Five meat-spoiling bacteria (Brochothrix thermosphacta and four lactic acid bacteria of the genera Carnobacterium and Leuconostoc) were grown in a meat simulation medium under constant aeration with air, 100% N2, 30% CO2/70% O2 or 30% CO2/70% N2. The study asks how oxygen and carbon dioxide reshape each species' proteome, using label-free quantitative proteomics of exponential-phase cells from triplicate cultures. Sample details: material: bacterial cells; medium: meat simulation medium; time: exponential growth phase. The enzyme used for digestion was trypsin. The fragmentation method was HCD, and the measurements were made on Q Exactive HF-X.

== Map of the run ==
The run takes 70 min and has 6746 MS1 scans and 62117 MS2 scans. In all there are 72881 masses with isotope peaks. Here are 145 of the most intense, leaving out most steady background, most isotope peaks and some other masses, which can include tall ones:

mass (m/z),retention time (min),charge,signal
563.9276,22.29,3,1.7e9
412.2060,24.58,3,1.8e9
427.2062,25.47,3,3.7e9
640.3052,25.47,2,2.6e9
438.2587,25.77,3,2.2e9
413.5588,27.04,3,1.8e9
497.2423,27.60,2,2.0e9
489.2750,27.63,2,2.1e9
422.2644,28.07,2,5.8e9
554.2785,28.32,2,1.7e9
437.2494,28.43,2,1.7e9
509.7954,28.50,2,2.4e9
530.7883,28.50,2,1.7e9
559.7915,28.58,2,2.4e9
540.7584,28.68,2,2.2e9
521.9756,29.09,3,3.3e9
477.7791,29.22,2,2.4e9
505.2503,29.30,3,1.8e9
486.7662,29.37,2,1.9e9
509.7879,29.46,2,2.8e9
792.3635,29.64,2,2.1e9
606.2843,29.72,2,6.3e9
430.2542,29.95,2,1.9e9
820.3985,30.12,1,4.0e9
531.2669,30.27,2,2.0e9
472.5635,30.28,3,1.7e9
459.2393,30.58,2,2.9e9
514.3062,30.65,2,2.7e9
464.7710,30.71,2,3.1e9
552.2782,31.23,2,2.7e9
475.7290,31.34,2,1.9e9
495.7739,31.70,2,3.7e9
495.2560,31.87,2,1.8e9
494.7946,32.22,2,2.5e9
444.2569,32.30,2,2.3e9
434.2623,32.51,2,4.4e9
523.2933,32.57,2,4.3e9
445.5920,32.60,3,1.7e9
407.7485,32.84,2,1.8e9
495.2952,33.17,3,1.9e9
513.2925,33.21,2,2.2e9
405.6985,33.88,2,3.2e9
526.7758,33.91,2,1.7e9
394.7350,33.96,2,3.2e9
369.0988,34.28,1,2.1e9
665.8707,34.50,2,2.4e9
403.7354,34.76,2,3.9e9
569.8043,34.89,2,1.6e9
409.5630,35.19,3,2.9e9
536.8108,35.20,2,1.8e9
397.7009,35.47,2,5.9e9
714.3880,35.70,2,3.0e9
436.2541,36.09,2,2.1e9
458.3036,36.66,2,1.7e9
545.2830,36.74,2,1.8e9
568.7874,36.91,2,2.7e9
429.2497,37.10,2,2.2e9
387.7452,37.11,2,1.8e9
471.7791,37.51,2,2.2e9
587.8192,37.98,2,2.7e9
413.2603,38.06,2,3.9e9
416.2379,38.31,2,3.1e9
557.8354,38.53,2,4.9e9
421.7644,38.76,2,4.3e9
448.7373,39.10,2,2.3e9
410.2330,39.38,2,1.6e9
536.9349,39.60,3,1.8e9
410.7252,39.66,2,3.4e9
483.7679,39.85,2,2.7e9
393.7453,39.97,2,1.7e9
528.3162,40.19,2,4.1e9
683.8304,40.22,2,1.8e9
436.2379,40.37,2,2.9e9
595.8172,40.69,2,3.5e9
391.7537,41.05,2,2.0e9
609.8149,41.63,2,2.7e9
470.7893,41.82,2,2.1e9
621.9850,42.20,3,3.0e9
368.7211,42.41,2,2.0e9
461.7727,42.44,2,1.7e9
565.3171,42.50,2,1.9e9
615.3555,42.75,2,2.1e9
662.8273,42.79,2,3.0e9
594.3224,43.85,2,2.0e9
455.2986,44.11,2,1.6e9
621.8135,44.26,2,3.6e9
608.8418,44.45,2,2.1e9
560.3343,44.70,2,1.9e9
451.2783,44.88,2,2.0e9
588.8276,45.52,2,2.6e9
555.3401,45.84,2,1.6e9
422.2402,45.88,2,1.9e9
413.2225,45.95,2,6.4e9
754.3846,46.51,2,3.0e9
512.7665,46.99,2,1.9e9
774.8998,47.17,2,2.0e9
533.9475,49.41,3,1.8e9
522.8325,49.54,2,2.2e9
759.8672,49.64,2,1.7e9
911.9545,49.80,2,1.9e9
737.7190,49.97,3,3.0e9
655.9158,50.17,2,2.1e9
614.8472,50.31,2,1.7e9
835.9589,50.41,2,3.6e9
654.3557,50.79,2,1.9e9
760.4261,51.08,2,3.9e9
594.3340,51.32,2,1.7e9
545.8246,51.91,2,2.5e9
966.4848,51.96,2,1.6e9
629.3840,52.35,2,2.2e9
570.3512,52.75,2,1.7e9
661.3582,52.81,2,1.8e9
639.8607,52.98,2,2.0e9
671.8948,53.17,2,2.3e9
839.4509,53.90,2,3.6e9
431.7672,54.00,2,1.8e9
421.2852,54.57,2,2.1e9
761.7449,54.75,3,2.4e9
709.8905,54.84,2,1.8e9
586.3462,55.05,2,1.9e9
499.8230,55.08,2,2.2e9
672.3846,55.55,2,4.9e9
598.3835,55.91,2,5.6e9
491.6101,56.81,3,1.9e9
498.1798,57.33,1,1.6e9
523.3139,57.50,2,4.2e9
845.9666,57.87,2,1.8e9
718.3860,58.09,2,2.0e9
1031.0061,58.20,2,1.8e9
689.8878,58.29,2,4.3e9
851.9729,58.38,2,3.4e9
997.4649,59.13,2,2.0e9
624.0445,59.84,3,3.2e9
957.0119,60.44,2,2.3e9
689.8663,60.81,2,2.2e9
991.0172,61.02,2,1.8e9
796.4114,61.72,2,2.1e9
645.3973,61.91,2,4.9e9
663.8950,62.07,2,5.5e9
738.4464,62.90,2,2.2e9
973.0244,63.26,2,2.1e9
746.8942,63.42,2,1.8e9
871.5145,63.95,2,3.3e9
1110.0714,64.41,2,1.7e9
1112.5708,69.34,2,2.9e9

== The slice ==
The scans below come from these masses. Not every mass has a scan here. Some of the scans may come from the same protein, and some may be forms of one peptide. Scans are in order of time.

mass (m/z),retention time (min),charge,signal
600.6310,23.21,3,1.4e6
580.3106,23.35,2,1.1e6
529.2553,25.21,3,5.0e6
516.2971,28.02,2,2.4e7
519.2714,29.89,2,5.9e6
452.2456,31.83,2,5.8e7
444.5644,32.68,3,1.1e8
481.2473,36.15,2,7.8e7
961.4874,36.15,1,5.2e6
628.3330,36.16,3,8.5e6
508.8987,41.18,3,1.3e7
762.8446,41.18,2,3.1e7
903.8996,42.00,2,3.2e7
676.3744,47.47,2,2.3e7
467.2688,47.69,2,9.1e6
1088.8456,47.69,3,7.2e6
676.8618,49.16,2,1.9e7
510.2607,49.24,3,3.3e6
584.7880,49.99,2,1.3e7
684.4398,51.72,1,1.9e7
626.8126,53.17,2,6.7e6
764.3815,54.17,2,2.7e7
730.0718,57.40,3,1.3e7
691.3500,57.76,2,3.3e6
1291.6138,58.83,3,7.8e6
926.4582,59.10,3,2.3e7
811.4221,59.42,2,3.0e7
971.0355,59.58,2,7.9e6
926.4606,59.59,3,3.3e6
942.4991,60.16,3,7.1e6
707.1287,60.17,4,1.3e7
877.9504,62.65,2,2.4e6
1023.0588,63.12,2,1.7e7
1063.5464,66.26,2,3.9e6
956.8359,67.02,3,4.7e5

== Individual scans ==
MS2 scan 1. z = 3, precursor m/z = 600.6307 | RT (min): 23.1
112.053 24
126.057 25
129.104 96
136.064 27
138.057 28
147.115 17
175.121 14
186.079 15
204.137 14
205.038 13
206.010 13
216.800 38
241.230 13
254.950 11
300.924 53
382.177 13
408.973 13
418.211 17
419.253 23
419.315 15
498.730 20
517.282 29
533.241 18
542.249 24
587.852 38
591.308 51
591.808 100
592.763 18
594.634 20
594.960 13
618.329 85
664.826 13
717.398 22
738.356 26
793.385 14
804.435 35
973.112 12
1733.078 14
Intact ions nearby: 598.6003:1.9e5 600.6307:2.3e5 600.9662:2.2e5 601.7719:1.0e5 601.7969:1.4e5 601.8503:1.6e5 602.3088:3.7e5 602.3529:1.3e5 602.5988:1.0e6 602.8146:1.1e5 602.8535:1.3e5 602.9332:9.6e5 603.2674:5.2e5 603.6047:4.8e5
Fragment annotation: 175.121 (y1 +R); 418.211 (y3 +QD); 517.282 (y4 +V); 618.329 (y5 +T); 717.398 (y6 +V); 804.435 (y7 +S); 498.730 (b8++); 542.249 (b9++ +S); 533.241 (b9-H2O++); 594.634 (p-H2O+++); 594.960 (p-NH3+++)
Candidate: SKEQHEQESVTVQDR, 0.90
Protein: Stress response regulator gls24 homolog (CKN69_00645, A0A2R7ZY87)

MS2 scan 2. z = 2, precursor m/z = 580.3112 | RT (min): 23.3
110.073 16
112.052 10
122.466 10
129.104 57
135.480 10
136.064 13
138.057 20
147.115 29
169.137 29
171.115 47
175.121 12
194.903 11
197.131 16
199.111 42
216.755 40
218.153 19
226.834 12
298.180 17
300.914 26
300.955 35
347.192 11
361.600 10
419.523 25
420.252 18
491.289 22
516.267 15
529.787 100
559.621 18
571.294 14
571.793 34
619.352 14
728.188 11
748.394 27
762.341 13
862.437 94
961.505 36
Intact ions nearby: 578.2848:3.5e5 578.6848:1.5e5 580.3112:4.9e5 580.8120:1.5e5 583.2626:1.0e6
Fragment annotation: 147.115 (y1 +K); 218.153 (y2 +A); 420.252 (y4 +TT); 491.289 (y5 +A); 619.352 (y6 +Q); 748.394 (y7 +E); 862.437 (y8 +N); 961.505 (y9 +V); 529.787 (y10++ +P); 199.111 (b2 +TP); 298.180 (b3 +V); 129.104 (y1-H2O); 171.115 (a2); 571.793 (p-NH3++); 169.137 (internal PV-CO); 197.131 (internal PV)
Candidate: TPVNEQATTAK, 0.99
Protein: Heme uptake protein IsdC (isdC, A0A7Z8CWW3)

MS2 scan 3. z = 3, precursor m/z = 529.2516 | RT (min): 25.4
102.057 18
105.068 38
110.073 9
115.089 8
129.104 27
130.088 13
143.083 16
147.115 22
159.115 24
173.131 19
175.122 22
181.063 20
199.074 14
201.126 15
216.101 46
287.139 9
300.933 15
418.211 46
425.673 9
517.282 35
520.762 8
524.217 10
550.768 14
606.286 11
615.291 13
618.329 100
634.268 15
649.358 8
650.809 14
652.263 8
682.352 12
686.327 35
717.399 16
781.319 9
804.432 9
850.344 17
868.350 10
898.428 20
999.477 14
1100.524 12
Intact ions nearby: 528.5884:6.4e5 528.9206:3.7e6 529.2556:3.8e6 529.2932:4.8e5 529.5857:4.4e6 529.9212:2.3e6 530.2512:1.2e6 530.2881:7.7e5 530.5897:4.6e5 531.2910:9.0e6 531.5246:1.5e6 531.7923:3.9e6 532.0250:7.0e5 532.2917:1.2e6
Fragment annotation: 175.122 (y1 +R); 418.211 (y3 +QD); 517.282 (y4 +V); 618.329 (y5 +T); 717.399 (y6 +V); 804.432 (y7 +S); 524.217 (b4); 781.319 (b6 +QE); 868.350 (b7 +S); 634.268 (b5-H2O); 850.344 (b7-H2O); 425.673 (b7-H2O++); 102.057 (a1); 173.131 (internal VT-CO); 201.126 (internal VT); 110.073 (imm. H)
Candidate: EQHEQESVTVQDR via the M+1 peak, 0.99
Protein: Stress response regulator gls24 homolog (CKN69_00645, A0A2R7ZY87)

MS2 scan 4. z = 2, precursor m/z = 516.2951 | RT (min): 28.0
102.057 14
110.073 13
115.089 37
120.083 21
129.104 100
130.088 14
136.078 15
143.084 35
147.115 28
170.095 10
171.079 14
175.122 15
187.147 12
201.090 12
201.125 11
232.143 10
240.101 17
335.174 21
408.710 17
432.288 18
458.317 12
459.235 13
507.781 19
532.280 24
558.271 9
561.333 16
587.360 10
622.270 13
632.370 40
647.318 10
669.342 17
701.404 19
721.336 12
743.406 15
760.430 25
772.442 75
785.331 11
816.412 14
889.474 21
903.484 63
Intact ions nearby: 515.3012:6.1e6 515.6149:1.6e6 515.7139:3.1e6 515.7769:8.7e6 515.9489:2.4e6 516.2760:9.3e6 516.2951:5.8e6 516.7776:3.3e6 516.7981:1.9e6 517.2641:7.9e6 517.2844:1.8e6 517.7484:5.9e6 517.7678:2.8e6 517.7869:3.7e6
Fragment annotation: 175.122 (y1 +R); 458.317 (y4 +IVA); 587.360 (y5 +E); 701.404 (y6 +N); 772.442 (y7 +A); 903.484 (y8 +M); 669.342 (b6-H2O); 335.174 (b6-H2O++); 507.781 (p-NH3++); 102.057 (imm. E)
Candidate: KMANEIVAR, 0.99
Protein: CamS family sex pheromone protein (CKN69_01735, A0A2R7ZZA7)

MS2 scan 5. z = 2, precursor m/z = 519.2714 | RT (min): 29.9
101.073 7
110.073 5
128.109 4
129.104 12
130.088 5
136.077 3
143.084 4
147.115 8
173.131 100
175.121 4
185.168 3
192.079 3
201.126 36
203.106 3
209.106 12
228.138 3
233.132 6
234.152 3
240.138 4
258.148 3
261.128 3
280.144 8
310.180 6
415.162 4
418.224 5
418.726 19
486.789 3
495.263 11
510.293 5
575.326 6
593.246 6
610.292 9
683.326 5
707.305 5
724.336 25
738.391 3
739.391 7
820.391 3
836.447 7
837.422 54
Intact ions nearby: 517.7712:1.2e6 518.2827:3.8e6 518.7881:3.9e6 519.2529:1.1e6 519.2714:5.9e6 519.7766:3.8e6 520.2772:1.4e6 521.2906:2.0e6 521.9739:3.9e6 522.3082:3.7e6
Fragment annotation: 147.115 (y1 +K); 310.180 (y2 +Y); 495.263 (y4 +GQ); 610.292 (y5 +D); 724.336 (y6 +N); 837.422 (y7 +I); 201.126 (b2 +TV); 129.104 (y1-H2O); 130.088 (y1-NH3); 707.305 (y6-NH3); 820.391 (y7-NH3); 173.131 (a2); 228.138 (internal IN); 415.162 (internal NDGQ); 101.073 (imm. Q); 136.077 (imm. Y)
Candidate: TVINDGQYK, 0.90
Protein: CamS family sex pheromone protein (CKN69_01735, A0A2R7ZZA7)

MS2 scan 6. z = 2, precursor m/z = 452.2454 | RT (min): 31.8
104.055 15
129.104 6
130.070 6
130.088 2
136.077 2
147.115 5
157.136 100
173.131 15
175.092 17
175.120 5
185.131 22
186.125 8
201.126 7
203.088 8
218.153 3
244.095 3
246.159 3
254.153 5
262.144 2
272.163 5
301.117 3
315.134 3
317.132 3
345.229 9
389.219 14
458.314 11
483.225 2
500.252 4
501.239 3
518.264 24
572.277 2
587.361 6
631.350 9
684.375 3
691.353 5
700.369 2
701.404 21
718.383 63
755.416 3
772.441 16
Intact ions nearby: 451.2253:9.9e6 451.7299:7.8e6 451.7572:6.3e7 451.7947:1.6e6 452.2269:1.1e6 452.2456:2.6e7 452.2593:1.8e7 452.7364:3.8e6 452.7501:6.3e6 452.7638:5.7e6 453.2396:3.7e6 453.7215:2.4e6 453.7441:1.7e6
Compared with scan 4, this peptide measures about 128.10 Da lighter. Recurring here: that scan's y1, y4, y5, y6 and y7.
Fragment annotation: 175.120 (y1 +R); 246.159 (y2 +A); 345.229 (y3 +V); 458.314 (y4 +I); 587.361 (y5 +E); 701.404 (y6 +N); 772.441 (y7 +A); 203.088 (b2 +MA); 317.132 (b3 +N); 684.375 (y6-NH3); 755.416 (y7-NH3); 175.092 (a2); 315.134 (internal ANE); 104.055 (imm. M)
Candidate: MANEIVAR, 0.99
Protein: CamS family sex pheromone protein (CKN69_01735, A0A2R7ZZA7)

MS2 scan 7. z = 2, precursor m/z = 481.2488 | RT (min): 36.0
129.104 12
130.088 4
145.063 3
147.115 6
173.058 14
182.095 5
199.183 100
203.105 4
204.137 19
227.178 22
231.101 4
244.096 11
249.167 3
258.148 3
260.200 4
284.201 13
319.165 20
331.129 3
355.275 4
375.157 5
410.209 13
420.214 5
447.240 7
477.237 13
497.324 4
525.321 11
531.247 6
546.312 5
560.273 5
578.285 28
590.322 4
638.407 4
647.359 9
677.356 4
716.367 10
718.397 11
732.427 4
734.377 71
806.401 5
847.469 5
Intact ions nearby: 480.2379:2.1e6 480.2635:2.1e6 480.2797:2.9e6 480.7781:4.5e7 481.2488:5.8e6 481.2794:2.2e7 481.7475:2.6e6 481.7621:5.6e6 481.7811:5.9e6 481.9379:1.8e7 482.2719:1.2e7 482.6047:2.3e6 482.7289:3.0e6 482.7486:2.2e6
Fragment annotation: 147.115 (y1 +K); 447.240 (y4 +GGW); 546.312 (y5 +V); 647.359 (y6 +T); 718.397 (y7 +A); 173.058 (b2 +DG); 244.096 (b3 +A); 129.104 (y1-H2O); 130.088 (y1-NH3); 145.063 (a2)
Candidate: DGAATVGGWK, 0.90
Protein: CamS family sex pheromone protein (CKN69_01735, A0A2R7ZZA7)

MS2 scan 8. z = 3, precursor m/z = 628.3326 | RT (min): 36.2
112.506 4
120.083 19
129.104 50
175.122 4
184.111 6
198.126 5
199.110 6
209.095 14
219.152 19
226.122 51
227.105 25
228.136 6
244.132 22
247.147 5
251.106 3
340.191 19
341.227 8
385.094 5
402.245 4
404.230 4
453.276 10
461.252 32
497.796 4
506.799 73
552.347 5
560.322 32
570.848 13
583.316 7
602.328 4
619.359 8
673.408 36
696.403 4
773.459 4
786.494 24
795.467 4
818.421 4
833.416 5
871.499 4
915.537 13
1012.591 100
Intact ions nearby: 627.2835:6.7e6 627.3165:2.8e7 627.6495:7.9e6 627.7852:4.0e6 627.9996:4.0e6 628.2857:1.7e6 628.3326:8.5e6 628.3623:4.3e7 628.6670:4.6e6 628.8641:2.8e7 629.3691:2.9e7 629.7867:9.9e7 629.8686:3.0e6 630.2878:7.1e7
Fragment annotation: 773.459 (y7); 818.421 (y16++); 247.147 (b2 +FV); 219.152 (a2); 120.083 (imm. F)
Candidate: FVNTDSTTSGVNVEVGKK via the M+1 peak, 0.30
Protein: Stress response regulator gls24 homolog (CKN69_00645, A0A2R7ZY87), if the peptide is right

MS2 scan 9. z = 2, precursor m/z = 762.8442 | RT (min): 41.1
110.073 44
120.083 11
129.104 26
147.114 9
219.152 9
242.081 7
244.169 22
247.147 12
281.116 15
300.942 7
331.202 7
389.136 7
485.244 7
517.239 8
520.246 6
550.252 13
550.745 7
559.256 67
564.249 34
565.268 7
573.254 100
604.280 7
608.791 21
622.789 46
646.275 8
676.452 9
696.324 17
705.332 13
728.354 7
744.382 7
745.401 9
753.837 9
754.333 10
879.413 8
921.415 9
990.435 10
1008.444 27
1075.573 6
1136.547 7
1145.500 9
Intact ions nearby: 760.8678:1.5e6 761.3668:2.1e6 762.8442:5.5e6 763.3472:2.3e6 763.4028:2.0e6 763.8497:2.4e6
Fragment annotation: 281.116 (y2 +FD); 517.239 (y4 +HV); 604.280 (y5 +S); 879.413 (y7 +FQ); 1136.547 (y9 +KE); 705.332 (y12++ +SGE); 389.136 (b4); 646.275 (b6 +KE); 921.415 (b8 +FQ); 1008.444 (b9 +S); 1145.500 (b10 +H); 573.254 (b10++); 622.789 (b11++ +V); 696.324 (b12++ +F); 242.081 (b3-H2O); 990.435 (b9-H2O); 564.249 (b10-H2O++); 753.837 (p-H2O++); 754.333 (p-NH3++); 219.152 (internal VF-CO); 247.147 (internal VF); 110.073 (imm. H); 120.083 (imm. F)
Candidate: DSGEKEFQSHVFD, 0.99
Protein: CamS family sex pheromone protein (CKN69_01735, A0A2R7ZZA7)

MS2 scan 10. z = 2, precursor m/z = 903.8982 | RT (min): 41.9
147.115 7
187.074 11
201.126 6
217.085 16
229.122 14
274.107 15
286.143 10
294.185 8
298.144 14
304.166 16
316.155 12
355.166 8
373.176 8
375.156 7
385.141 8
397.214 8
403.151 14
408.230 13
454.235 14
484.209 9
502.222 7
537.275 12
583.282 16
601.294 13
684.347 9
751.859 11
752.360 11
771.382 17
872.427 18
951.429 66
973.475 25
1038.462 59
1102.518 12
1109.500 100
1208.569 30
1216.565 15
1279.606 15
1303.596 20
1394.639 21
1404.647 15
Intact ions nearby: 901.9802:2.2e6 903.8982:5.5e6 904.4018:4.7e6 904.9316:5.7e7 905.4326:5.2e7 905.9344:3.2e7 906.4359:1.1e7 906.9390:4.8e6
Fragment annotation: 147.115 (y1 +K); 294.185 (y2 +F); 408.230 (y3 +N); 537.275 (y4 +E); 684.347 (y5 +F); 771.382 (y6 +S); 872.427 (y7 +T); 973.475 (y8 +T); 1102.518 (y9 +E); 1216.565 (y10 +N); 1303.596 (y11 +S); 1404.647 (y12 +T); 217.085 (b2 +TD); 274.107 (b3 +G); 403.151 (b4 +E); 385.141 (b4-H2O); 375.156 (a4)
Candidate: TDGETSNETTSFENFK, 0.99
Protein: a variant or close relative of CamS family sex pheromone protein (CKN69_01735, A0A2R7ZZA7)

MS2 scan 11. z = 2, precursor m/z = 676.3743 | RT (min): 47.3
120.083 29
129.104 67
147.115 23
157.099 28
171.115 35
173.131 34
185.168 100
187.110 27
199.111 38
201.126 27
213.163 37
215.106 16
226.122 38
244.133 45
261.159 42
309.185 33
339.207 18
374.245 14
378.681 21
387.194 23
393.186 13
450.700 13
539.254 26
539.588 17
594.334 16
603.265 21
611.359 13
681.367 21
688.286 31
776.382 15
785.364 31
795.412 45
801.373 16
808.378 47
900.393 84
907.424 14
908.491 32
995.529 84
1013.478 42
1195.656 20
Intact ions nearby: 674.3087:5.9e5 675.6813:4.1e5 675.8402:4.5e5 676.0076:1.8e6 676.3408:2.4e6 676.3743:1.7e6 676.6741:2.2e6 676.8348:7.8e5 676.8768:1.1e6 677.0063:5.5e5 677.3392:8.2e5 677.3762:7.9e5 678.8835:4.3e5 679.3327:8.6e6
Fragment annotation: 147.115 (y1 +K); 374.245 (y3 +NI); 594.334 (y5 +GY); 681.367 (y6 +S); 795.412 (y7 +N); 908.491 (y8 +L); 995.529 (y9 +S); 1195.656 (y11 +SL); 157.099 (b2 +GV); 244.133 (b3 +S); 226.122 (b3-H2O); 339.207 (b4-H2O); 129.104 (a2)
Candidate: GVSLSLNSGYNIK, 0.99
Protein: CamS family sex pheromone protein (CKN69_01735, A0A2R7ZZA7)

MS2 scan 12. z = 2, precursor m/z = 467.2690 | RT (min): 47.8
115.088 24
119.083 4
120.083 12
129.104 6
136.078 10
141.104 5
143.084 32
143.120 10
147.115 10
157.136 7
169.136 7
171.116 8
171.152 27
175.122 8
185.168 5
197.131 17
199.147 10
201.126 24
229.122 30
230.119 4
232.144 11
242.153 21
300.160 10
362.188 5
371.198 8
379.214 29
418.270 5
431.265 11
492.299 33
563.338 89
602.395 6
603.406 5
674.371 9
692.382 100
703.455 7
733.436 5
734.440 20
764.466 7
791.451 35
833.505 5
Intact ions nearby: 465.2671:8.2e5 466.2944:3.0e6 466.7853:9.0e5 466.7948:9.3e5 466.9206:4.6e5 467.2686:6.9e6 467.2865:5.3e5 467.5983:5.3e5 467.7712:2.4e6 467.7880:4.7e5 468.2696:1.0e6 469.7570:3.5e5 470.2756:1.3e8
Fragment annotation: 175.122 (y1 +R); 232.144 (y2 +G); 379.214 (y3 +F); 492.299 (y4 +L); 563.338 (y5 +A); 692.382 (y6 +E); 791.451 (y7 +V); 143.084 (b2 +AA); 242.153 (b3 +V); 371.198 (b4 +E); 362.188 (y3-NH3); 674.371 (y6-H2O); 115.088 (a2); 143.120 (internal AV-CO); 171.116 (internal AV); 201.126 (internal VE-CO); 229.122 (internal VE); 300.160 (internal AVE); 120.083 (imm. F)
Candidate: AAVEALFGR, 0.99
Protein: Small ribosomal subunit protein uS4 (rpsD, A0A2R8A152)

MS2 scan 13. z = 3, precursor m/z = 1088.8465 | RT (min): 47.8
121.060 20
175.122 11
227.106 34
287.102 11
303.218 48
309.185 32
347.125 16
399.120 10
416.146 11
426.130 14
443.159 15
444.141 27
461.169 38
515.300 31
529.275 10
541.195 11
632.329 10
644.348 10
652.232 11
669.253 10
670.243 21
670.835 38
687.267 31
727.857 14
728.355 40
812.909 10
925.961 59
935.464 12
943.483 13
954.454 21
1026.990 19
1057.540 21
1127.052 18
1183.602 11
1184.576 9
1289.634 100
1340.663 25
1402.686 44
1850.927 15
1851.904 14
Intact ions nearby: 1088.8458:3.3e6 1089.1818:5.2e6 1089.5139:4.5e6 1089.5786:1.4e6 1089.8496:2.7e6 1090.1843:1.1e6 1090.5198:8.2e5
Fragment annotation: 175.122 (y1 +R); 303.218 (y2 +K); 515.300 (y4 +PD); 644.348 (y5 +E); 1057.540 (y9); 529.275 (y9++); 1340.663 (y12 +PAD); 670.835 (y12++); 727.857 (y13++ +N); 812.909 (y15++ +GL); 1850.927 (y17 +PE); 925.961 (y17++); 1026.990 (y19++ +SD); 1127.052 (y21++ +TV); 1183.602 (y22++ +L); 1289.634 (y24++ +PD); 1402.686 (y26++ +PE); 347.125 (b4); 461.169 (b5 +N); 687.267 (b7 +PE); 443.159 (b5-H2O); 444.141 (b5-NH3); 541.195 (b6-NH3); 669.253 (b7-H2O); 670.243 (b7-NH3); 227.106 (internal PE); 287.102 (internal GDN); 416.146 (internal DNGE)
Candidate: SSGDNPEPDLTVSDPEGLNPADNGELEPDKR, 0.99
Protein: CamS family sex pheromone protein (CKN69_01735, A0A2R7ZZA7)

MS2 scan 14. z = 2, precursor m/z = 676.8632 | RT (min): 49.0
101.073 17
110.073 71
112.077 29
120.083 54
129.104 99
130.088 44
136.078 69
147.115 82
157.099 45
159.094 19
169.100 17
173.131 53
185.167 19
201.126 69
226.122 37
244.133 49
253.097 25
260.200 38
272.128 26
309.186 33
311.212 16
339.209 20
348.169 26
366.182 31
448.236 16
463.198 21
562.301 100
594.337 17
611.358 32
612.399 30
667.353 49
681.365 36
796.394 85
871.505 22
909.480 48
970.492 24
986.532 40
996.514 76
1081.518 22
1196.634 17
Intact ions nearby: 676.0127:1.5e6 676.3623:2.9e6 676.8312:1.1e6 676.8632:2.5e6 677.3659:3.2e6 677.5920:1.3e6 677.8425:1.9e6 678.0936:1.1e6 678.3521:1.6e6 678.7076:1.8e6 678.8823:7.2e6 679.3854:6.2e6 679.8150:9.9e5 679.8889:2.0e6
Relative to scan 11, this peptide measures about 0.98 Da heavier. Recurring here: that scan's b2, b3, y1, y5 and y6. Moved by the same mass: scan 11's y7 to 796.394, y8 to 909.480, y9 to 996.514, y11 to 1196.634.
Fragment annotation: 147.115 (y1 +K); 260.200 (y2 +I); 594.337 (y5 +GYN); 681.365 (y6 +S); 796.394 (y7 +N[Deamidated]); 909.480 (y8 +L); 996.514 (y9 +S); 1196.634 (y11 +SL); 157.099 (b2 +GV); 244.133 (b3 +S); 130.088 (y1-NH3); 226.122 (b3-H2O); 339.209 (b4-H2O); 129.104 (a2); 173.131 (internal SL-CO); 201.126 (internal SL); 136.078 (imm. Y)
Candidate: GVSLSLN[Deamidated]SGYNIK, 0.99
Protein: CamS family sex pheromone protein (CKN69_01735, A0A2R7ZZA7)

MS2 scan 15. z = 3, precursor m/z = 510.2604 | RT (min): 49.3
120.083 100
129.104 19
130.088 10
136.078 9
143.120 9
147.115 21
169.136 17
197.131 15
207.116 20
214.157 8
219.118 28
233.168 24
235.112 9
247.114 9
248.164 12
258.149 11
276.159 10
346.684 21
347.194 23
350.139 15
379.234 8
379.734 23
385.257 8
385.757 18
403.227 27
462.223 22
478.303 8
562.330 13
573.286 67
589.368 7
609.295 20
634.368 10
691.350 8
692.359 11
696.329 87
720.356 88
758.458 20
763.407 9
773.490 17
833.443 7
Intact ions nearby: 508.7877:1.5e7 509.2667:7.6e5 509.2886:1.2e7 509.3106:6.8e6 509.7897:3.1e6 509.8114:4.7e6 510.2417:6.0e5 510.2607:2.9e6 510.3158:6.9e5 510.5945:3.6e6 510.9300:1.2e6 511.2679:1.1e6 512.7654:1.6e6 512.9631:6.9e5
Fragment annotation: 147.115 (y1 +K); 276.159 (y2 +E); 347.194 (y3 +A); 462.223 (y4 +D); 609.295 (y5 +F); 696.329 (y6 +S); 691.350 (y12++); 573.286 (b5); 720.356 (b6 +F); 833.443 (b7 +I); 129.104 (y1-H2O); 130.088 (y1-NH3); 258.149 (y2-H2O); 692.359 (a6); 207.116 (internal SF-CO); 235.112 (internal SF); 350.139 (internal SFD); 120.083 (imm. F)
Candidate: FGRPDFISFDAEK, 0.99
Protein: Small ribosomal subunit protein uS4 (rpsD, A0A2R8A152)

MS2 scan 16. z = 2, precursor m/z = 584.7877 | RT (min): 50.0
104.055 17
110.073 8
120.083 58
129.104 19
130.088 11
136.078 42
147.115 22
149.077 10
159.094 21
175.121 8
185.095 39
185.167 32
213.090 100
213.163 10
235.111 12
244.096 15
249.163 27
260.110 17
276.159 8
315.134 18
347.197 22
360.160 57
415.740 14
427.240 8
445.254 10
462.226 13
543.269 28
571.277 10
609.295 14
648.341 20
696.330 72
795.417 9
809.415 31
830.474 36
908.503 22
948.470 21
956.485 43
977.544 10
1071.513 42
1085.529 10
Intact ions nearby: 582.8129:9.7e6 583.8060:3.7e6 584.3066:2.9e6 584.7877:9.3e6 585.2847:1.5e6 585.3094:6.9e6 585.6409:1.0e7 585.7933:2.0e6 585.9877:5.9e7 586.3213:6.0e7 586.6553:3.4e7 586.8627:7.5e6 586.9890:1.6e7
Relative to scan 15, this peptide measures about 360.20 Da lighter. The peaks in common include scan 15's y1, y2, y3, y4, y5 and y6. Moved by the same mass: that scan's b5 to 213.090 (b2 here), b6 to 360.160 (b3 here).
Fragment annotation: 147.115 (y1 +K); 276.159 (y2 +E); 347.197 (y3 +A); 462.226 (y4 +D); 609.295 (y5 +F); 696.330 (y6 +S); 809.415 (y7 +I); 956.485 (y8 +F); 1071.513 (y9 +D); 213.090 (b2 +PD); 360.160 (b3 +F); 129.104 (y1-H2O); 130.088 (y1-NH3); 185.095 (a2); 235.111 (internal SF); 120.083 (imm. F)
Candidate: PDFISFDAEK, 0.99
Protein: Small ribosomal subunit protein uS4 (rpsD, A0A2R8A152)

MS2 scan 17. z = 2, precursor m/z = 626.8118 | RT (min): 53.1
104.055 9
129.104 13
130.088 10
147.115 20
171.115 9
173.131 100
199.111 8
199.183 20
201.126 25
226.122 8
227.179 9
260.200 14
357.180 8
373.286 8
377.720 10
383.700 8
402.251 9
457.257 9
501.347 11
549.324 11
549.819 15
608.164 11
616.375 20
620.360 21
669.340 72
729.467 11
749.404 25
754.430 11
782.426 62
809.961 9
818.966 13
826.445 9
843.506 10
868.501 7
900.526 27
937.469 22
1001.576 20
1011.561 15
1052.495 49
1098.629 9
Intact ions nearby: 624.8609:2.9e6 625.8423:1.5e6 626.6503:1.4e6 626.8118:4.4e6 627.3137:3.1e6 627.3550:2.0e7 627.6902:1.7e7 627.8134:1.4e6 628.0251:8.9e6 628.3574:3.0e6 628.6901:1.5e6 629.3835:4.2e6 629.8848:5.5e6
Fragment annotation: 402.251 (y3 +LNR); 549.324 (y4 +F); 620.360 (y5 +A); 749.404 (y6 +E); 937.469 (y8 +GM); 1052.495 (y9 +D); 201.126 (b2 +SI); 173.131 (a2); 104.055 (imm. M)
Candidate: SIDGMEAFLNR, 0.99
Protein: CamS family sex pheromone protein (CKN69_01735, A0A2R7ZZA7)

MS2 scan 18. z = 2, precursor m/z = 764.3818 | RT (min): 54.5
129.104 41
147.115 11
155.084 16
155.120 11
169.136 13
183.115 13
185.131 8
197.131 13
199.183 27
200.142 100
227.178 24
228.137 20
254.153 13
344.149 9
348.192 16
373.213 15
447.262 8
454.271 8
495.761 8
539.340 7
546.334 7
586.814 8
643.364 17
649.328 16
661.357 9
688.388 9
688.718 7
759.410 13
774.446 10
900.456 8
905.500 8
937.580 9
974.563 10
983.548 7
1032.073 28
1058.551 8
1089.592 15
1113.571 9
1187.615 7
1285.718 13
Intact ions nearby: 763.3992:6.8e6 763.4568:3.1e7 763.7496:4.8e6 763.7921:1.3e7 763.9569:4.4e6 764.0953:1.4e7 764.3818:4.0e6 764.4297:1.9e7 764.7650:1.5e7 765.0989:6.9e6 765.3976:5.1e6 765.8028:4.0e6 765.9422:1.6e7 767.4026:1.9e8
Fragment annotation: 147.115 (y1 +K); 900.456 (y8); 1113.571 (y11 +GGV); 344.149 (b3 +DDL); 373.213 (y4-NH3)
Candidate: DDLAGGVFFSEGVSK, 0.90
Protein: CamS family sex pheromone protein (CKN69_01735, A0A2R7ZZA7)

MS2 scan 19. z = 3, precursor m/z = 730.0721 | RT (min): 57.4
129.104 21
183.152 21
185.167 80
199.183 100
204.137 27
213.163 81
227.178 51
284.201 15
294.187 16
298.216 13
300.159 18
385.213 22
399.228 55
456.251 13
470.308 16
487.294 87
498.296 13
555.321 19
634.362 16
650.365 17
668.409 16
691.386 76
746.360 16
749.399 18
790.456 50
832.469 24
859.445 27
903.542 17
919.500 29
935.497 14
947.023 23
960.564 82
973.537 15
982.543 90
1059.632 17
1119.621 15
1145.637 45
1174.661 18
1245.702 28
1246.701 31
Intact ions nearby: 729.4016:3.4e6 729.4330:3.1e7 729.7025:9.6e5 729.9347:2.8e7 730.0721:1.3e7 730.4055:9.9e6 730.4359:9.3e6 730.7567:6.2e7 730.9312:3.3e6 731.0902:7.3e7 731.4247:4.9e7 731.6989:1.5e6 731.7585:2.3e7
Fragment annotation: 919.500 (y8); 1119.621 (y10 +TV); 746.360 (b7); 859.445 (b8 +I); 456.251 (y4-NH3)
Candidate: KM[Oxidation]EGLGNIPITVGLFEQTPK, 0.60
Protein: CamS family sex pheromone protein (CKN69_01735, A0A2R7ZZA7), if the peptide is right

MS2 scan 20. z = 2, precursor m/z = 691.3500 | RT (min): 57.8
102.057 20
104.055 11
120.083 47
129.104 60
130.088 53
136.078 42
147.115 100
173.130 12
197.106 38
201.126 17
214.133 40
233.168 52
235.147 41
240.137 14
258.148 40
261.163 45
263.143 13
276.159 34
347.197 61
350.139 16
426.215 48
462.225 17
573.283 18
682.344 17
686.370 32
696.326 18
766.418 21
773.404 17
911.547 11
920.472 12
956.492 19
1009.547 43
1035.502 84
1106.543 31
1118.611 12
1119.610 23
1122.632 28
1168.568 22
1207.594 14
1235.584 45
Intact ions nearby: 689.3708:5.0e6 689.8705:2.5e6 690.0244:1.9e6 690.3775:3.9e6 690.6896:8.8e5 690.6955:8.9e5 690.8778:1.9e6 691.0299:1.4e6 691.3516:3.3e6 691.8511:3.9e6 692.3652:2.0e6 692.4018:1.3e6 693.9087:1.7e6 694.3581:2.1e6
Compared with scan 15, the neutral mass is about 147.07 Da lighter. Shared peaks include scan 15's y1, y2, y3, y4 and y6. Moved by the same mass: that scan's b5 to 426.215 (b4 here), b6 to 573.283 (b5 here), b7 to 686.370 (b6 here).
Fragment annotation: 147.115 (y1 +K); 276.159 (y2 +E); 347.197 (y3 +A); 462.225 (y4 +D); 696.326 (y6 +SF); 956.492 (y8 +FI); 1168.568 (y10 +PD); 214.133 (b2 +GR); 426.215 (b4 +PD); 573.283 (b5 +F); 686.370 (b6 +I); 773.404 (b7 +S); 920.472 (b8 +F); 1035.502 (b9 +D); 1106.543 (b10 +A); 1235.584 (b11 +E); 129.104 (y1-H2O); 130.088 (y1-NH3); 258.148 (y2-H2O); 197.106 (b2-NH3); 1207.594 (a11); 682.344 (p-H2O++); 173.130 (internal IS-CO); 201.126 (internal IS); 233.168 (internal FI-CO); 261.163 (internal FI); 350.139 (internal SFD); 102.057 (imm. E); 120.083 (imm. F)
Candidate: GRPDFISFDAEK, 0.99
Protein: Small ribosomal subunit protein uS4 (rpsD, A0A2R8A152)

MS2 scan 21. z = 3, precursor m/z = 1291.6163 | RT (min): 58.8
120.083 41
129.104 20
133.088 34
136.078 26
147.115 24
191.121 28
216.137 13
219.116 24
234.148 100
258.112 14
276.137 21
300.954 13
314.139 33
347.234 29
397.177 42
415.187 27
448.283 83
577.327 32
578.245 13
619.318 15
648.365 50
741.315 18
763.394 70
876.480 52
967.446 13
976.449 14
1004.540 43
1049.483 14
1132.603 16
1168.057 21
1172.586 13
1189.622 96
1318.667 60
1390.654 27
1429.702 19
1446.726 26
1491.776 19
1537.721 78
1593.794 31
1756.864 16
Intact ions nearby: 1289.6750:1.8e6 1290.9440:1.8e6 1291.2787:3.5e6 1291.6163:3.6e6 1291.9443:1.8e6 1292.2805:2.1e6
Fragment annotation: 147.115 (y1 +K); 234.148 (y2 +S); 347.234 (y3 +I); 448.283 (y4 +T); 577.327 (y5 +E); 648.365 (y6 +A); 763.394 (y7 +D); 876.480 (y8 +L); 1004.540 (y9 +Q); 1132.603 (y10 +Q); 1189.622 (y11 +G); 1318.667 (y12 +E); 1446.726 (y13 +Q); 1593.794 (y14 +F); 1756.864 (y15 +Y); 219.116 (b2 +AF); 619.318 (b6); 1390.654 (b13); 1537.721 (b14 +F); 976.449 (b18++); 129.104 (y1-H2O); 216.137 (y2-H2O); 1172.586 (y11-NH3); 1429.702 (y13-NH3); 967.446 (b18-H2O++); 191.121 (a2); 258.112 (internal QE); 276.137 (internal FQ); 314.139 (internal PTD); 415.187 (internal PTDT); 741.315 (internal PTDTYY); 120.083 (imm. F); 136.078 (imm. Y)
Candidate: AFETGLMSLSHSEFPTDTYYFQEGQQLDAETISK via the M+2 peak, 0.99
Protein: CamS family sex pheromone protein (CKN69_01735, A0A2R7ZZA7)

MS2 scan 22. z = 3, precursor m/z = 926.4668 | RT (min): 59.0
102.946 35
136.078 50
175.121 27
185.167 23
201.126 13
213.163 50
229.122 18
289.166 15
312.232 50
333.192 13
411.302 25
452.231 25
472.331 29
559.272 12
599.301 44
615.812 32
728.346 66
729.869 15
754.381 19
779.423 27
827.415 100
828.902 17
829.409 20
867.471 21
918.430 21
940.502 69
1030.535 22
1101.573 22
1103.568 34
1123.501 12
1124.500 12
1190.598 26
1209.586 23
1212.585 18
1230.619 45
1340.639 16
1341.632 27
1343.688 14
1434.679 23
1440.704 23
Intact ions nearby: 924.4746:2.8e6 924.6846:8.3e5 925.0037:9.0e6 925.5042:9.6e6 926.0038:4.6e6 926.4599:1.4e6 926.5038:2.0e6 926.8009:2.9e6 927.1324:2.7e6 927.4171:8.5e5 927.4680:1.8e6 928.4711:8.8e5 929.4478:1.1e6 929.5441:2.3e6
Fragment annotation: 175.121 (y1 +R); 289.166 (y2 +N); 452.231 (y3 +Y); 599.301 (y4 +F); 728.346 (y5 +E); 827.415 (y6 +V); 940.502 (y7 +I); 1103.568 (y8 +Y); 1190.598 (y9 +S); 1434.679 (y11 +DE); 754.381 (b6); 867.471 (b7 +L); 1030.535 (b8 +Y); 1101.573 (b9 +A); 1230.619 (b10 +E); 615.812 (b10++); 729.869 (b12++ +ID); 828.902 (b14-H2O++); 185.167 (internal IV-CO); 201.126 (internal ID-CO); 213.163 (internal IV); 229.122 (internal ID); 136.078 (imm. Y); 829.409 (b14-H2O++ iso1)
Candidate: LPEREELYAEIDESYIVEFYNR, 0.90
Protein: Small ribosomal subunit protein uS4 (rpsD, A0A2R8A152)

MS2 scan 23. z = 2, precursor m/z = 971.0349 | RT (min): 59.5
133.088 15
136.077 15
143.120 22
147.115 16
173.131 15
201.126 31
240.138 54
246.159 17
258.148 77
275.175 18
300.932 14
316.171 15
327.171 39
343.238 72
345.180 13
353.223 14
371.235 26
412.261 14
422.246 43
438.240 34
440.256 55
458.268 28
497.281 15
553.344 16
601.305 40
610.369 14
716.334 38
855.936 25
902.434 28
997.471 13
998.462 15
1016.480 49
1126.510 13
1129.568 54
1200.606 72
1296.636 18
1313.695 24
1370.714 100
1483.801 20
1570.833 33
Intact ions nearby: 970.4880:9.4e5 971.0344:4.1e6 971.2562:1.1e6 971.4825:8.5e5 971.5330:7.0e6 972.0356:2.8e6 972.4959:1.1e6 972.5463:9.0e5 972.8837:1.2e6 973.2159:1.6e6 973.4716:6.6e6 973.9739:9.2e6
Fragment annotation: 147.115 (y1 +K); 275.175 (y2 +Q); 438.240 (y3 +Y); 601.305 (y4 +Y); 716.334 (y5 +D); 902.434 (y7 +SV); 1016.480 (y8 +N); 1129.568 (y9 +L); 1200.606 (y10 +A); 1313.695 (y11 +L); 1370.714 (y12 +G); 1483.801 (y13 +I); 1570.833 (y14 +S); 201.126 (b2 +LS); 258.148 (b3 +G); 371.235 (b4 +I); 458.268 (b5 +S); 240.138 (b3-H2O); 353.223 (b4-H2O); 440.256 (b5-H2O); 553.344 (b6-H2O); 610.369 (b7-H2O); 173.131 (a2); 343.238 (a4); 345.180 (internal SGIS); 412.261 (internal LALN); 136.077 (imm. Y)
Candidate: LSGISIGLALNSVDYYQK, 0.99
Protein: CamS family sex pheromone protein (CKN69_01735, A0A2R7ZZA7)

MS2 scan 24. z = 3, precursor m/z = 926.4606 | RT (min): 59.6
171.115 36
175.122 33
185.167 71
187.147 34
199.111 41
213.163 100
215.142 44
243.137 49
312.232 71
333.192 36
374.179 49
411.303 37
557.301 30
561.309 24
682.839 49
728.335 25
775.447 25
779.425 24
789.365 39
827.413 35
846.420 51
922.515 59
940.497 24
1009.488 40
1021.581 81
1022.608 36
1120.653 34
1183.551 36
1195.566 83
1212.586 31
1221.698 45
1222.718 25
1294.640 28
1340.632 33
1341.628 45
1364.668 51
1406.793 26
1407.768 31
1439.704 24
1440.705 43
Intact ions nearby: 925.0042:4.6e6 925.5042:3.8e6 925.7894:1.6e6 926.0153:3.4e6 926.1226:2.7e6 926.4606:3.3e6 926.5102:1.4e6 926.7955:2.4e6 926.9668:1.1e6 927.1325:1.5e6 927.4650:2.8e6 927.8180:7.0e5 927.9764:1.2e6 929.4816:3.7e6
The same precursor as scan 22. The peaks in common include scan 22's y1, y5, y6 and y7.
Fragment annotation: 175.122 (y1 +R); 728.335 (y5); 827.413 (y6 +V); 940.497 (y7 +I); 1212.586 (b10-H2O); 1440.705 (b12-H2O)
Candidate: LPEREELYAEIDESYIVEFYNR, 0.60
Protein: Small ribosomal subunit protein uS4 (rpsD, A0A2R8A152), if the peptide is right

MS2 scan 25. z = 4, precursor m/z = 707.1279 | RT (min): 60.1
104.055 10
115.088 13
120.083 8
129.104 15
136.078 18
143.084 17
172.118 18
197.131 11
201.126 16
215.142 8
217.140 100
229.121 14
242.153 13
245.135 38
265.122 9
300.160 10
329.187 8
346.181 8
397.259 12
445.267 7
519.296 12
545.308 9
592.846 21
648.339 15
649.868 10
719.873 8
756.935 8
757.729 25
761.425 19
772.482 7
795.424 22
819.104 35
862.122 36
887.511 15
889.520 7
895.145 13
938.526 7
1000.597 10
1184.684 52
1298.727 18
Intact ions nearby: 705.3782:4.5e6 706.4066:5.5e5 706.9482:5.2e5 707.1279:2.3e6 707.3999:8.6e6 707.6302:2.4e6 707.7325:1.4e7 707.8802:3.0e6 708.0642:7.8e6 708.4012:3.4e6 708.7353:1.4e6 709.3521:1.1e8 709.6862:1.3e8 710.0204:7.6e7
Fragment annotation: 519.296 (y5); 648.339 (y6 +E); 761.425 (y7 +L); 889.520 (y8 +K); 445.267 (y8++); 545.308 (y10++ +AE); 719.873 (y13++ +SFD); 757.729 (y20+++); 795.424 (y21+++ +L); 819.104 (y22+++ +A); 862.122 (y23+++ +E); 895.145 (y24+++ +V); 143.084 (b2 +AA); 242.153 (b3 +V); 115.088 (a2); 300.160 (internal AVE); 329.187 (internal AEK); 120.083 (imm. F)
Candidate: AAVEALFGRPDFISFDAEKLEGSLSR, 0.90
Protein: Small ribosomal subunit protein uS4 (rpsD, A0A2R8A152)

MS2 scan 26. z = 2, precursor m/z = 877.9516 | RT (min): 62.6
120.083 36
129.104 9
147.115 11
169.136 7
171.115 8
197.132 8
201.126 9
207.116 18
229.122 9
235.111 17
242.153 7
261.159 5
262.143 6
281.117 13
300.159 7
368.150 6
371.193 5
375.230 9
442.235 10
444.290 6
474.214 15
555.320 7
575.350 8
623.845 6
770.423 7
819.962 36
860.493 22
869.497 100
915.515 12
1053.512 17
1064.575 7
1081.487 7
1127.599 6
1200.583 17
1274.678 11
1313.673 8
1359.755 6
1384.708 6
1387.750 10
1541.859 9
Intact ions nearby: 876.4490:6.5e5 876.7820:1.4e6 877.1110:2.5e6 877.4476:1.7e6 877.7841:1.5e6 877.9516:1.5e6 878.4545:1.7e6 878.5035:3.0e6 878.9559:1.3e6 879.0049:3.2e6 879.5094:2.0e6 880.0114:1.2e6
Against scan 12, this peptide measures about 821.37 Da heavier. The peaks in common include scan 12's b3 and b4. Moved by the same mass: that scan's y2 to 1053.512 (y9 here), y3 to 1200.583 (y10 here), y4 to 1313.673 (y11 here), y5 to 1384.708 (y12 here).
Fragment annotation: 281.117 (y2 +FD); 368.150 (y3 +S); 1053.512 (y9); 1200.583 (y10 +F); 1313.673 (y11 +L); 1384.708 (y12 +A); 242.153 (b3 +AAV); 371.193 (b4 +E); 442.235 (b5 +A); 555.320 (b6 +L); 915.515 (b9 +FGR); 1127.599 (b11 +PD); 1274.678 (b12 +F); 1387.750 (b13 +I); 1359.755 (a13); 300.159 (internal AVE); 120.083 (imm. F)
Candidate: AAVEALFGRPDFISFD, 0.99
Protein: Small ribosomal subunit protein uS4 (rpsD, A0A2R8A152)

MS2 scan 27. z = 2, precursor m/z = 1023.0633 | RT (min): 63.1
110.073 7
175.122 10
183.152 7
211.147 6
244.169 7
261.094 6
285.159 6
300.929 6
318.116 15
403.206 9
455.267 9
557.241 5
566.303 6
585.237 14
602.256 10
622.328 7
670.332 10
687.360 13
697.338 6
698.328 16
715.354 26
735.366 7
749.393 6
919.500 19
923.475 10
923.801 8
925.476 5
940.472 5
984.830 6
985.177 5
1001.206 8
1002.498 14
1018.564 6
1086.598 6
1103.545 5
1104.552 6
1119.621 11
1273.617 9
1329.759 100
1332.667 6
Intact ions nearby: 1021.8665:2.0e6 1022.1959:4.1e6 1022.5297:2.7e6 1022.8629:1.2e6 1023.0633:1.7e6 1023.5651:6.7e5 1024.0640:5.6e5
Fragment annotation: 244.169 (y2 +PK); 749.393 (y6); 919.500 (y8 +GL); 1018.564 (y9 +V); 1119.621 (y10 +T); 1329.759 (y12 +PI); 261.094 (b2 +ME); 318.116 (b3 +G); 715.354 (b7); 455.267 (y4-H2O); 585.237 (b6-NH3); 697.338 (b7-H2O); 698.328 (b7-NH3); 687.360 (a7); 183.152 (internal IP-CO); 211.147 (internal IP); 285.159 (internal LGN)
Candidate: MEGLGNIPITVGLFEQTPK via the M+1 peak, 0.99
Protein: CamS family sex pheromone protein (CKN69_01735, A0A2R7ZZA7)

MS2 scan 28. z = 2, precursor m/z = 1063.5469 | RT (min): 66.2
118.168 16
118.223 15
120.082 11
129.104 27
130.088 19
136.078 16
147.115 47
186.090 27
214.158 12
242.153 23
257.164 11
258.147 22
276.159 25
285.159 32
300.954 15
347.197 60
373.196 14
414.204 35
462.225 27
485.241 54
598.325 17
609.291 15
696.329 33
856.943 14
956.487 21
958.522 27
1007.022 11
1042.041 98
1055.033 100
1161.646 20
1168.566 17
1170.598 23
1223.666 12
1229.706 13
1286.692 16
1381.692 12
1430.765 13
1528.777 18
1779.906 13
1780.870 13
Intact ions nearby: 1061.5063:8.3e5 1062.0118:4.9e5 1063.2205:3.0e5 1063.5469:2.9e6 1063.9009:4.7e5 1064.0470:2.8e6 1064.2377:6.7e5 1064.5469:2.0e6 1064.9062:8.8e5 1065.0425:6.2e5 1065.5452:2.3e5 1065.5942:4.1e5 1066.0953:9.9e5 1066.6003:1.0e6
Compared with scan 15, this peptide measures about 597.32 Da heavier. The peaks in common include scan 15's y1, y2, y3, y4, y5 and y6. Moved by the same mass: scan 15's b5 to 1170.598 (b11 here), b7 to 1430.765 (b13 here).
Fragment annotation: 147.115 (y1 +K); 276.159 (y2 +E); 347.197 (y3 +A); 462.225 (y4 +D); 609.291 (y5 +F); 696.329 (y6 +S); 956.487 (y8 +FI); 1168.566 (y10 +PD); 1381.692 (y12 +GR); 856.943 (y15++ +ALF); 186.090 (b2 +[Carbamyl]-AA); 285.159 (b3 +V); 414.204 (b4 +E); 485.241 (b5 +A); 598.325 (b6 +L); 958.522 (b9 +FGR); 1170.598 (b11 +PD); 1430.765 (b13 +FI); 1779.906 (b16 +SFD); 129.104 (y1-H2O); 130.088 (y1-NH3); 258.147 (y2-H2O); 257.164 (a3); 1055.033 (p-NH3++); 120.082 (imm. F)
Candidate: [Carbamyl]-AAVEALFGRPDFISFDAEK, 0.90
Protein: Small ribosomal subunit protein uS4 (rpsD, A0A2R8A152)

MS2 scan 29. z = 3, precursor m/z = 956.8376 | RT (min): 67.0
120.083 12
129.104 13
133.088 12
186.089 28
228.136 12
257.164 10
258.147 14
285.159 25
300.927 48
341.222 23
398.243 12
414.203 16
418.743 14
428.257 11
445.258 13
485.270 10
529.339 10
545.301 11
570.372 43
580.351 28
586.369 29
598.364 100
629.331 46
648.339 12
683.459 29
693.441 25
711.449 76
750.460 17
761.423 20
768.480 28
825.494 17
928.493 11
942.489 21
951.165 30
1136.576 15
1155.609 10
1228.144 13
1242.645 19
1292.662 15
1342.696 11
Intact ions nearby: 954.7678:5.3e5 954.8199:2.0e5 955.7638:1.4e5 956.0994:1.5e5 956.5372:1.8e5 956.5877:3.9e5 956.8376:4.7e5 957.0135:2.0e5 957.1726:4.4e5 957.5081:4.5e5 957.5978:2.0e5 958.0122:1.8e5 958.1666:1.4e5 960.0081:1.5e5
Fragment annotation: 648.339 (y6); 761.423 (y7 +L); 445.258 (y8++ +K); 545.301 (y10++ +AE); 1228.144 (y22++); 1292.662 (y23++ +E); 186.089 (b2 +[Carbamyl]-AA); 285.159 (b3 +V); 414.203 (b4 +E); 257.164 (a3); 951.165 (p-NH3+++); 258.147 (internal GSL); 428.257 (internal KLEG); 120.083 (imm. F)
Candidate: [Carbamyl]-AAVEALFGRPDFISFDAEKLEGSLSR, 0.35
Protein: Small ribosomal subunit protein uS4 (rpsD, A0A2R8A152), if the peptide is right

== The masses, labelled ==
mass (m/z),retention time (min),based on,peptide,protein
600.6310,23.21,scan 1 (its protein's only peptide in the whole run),SKEQHEQESVTVQDR,Stress response regulator gls24 homolog (A0A2R7ZY87) (rests on one peptide)
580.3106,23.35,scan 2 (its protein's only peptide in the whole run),TPVNEQATTAK,isdC (rests on one peptide)
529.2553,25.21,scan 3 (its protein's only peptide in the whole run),EQHEQESVTVQDR via the M+1 peak,Stress response regulator gls24 homolog (A0A2R7ZY87) (rests on one peptide)
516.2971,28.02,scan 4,KMANEIVAR,CamS family sex pheromone protein (A0A2R7ZZA7)
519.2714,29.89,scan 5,TVINDGQYK,CamS family sex pheromone protein (A0A2R7ZZA7)
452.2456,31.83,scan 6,MANEIVAR,CamS family sex pheromone protein (A0A2R7ZZA7)
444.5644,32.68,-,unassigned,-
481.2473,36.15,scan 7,DGAATVGGWK,CamS family sex pheromone protein (A0A2R7ZZA7)
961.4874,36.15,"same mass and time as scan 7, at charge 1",DGAATVGGWK,CamS family sex pheromone protein (A0A2R7ZZA7)
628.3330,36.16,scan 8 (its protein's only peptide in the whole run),FVNTDSTTSGVNVEVGKK via the M+1 peak (only a guess),"Stress response regulator gls24 homolog (A0A2R7ZY87), if the peptide is right (rests on one peptide)"
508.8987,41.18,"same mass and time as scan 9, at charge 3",DSGEKEFQSHVFD,CamS family sex pheromone protein (A0A2R7ZZA7)
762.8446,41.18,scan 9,DSGEKEFQSHVFD,CamS family sex pheromone protein (A0A2R7ZZA7)
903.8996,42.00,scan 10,TDGETSNETTSFENFK,a variant or close relative of CamS family sex pheromone protein (A0A2R7ZZA7)
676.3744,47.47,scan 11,GVSLSLNSGYNIK,CamS family sex pheromone protein (A0A2R7ZZA7)
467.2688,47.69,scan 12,AAVEALFGR,rpsD
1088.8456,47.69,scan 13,SSGDNPEPDLTVSDPEGLNPADNGELEPDKR,CamS family sex pheromone protein (A0A2R7ZZA7)
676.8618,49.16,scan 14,GVSLSLN[Deamidated]SGYNIK,CamS family sex pheromone protein (A0A2R7ZZA7)
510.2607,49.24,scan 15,FGRPDFISFDAEK,rpsD
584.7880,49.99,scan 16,PDFISFDAEK,rpsD
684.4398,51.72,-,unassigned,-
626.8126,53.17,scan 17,SIDGMEAFLNR,CamS family sex pheromone protein (A0A2R7ZZA7)
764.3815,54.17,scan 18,DDLAGGVFFSEGVSK,CamS family sex pheromone protein (A0A2R7ZZA7)
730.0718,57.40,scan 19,KM[Oxidation]EGLGNIPITVGLFEQTPK (uncertain),"CamS family sex pheromone protein (A0A2R7ZZA7), if the peptide is right"
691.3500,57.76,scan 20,GRPDFISFDAEK,rpsD
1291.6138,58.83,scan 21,AFETGLMSLSHSEFPTDTYYFQEGQQLDAETISK via the M+2 peak,CamS family sex pheromone protein (A0A2R7ZZA7)
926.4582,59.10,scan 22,LPEREELYAEIDESYIVEFYNR,rpsD
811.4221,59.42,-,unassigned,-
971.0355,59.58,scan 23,LSGISIGLALNSVDYYQK,CamS family sex pheromone protein (A0A2R7ZZA7)
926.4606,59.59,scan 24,LPEREELYAEIDESYIVEFYNR (uncertain),"rpsD, if the peptide is right"
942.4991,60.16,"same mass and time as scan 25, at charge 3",AAVEALFGRPDFISFDAEKLEGSLSR,rpsD
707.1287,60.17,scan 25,AAVEALFGRPDFISFDAEKLEGSLSR,rpsD
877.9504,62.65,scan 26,AAVEALFGRPDFISFD,rpsD
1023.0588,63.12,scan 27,MEGLGNIPITVGLFEQTPK via the M+1 peak,CamS family sex pheromone protein (A0A2R7ZZA7)
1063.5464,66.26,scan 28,[Carbamyl]-AAVEALFGRPDFISFDAEK,rpsD
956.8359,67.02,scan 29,[Carbamyl]-AAVEALFGRPDFISFDAEKLEGSLSR (only a guess),"rpsD, if the peptide is right"

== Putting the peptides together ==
- Scans 1 and 3: 2 peptides of Stress response regulator gls24 homolog (CKN69_00645, A0A2R7ZY87). These scans cover residues 127-141 of its 181 residues. Scan 8 may belong here too.
- Scans 4, 5, 6, 7, 9, 10, 11, 13, 14, 17, 18, 21, 23 and 27: 13 peptides of CamS family sex pheromone protein (CKN69_01735, A0A2R7ZZA7) or of its close relatives. Scan 19 may belong here too.
- Scans 12, 15, 16, 20, 22, 25, 26 and 28: 8 peptides of Small ribosomal subunit protein uS4 (rpsD, A0A2R8A152). These scans cover residues 154-201 of its 201 residues. Scans 24 and 29 may belong here too.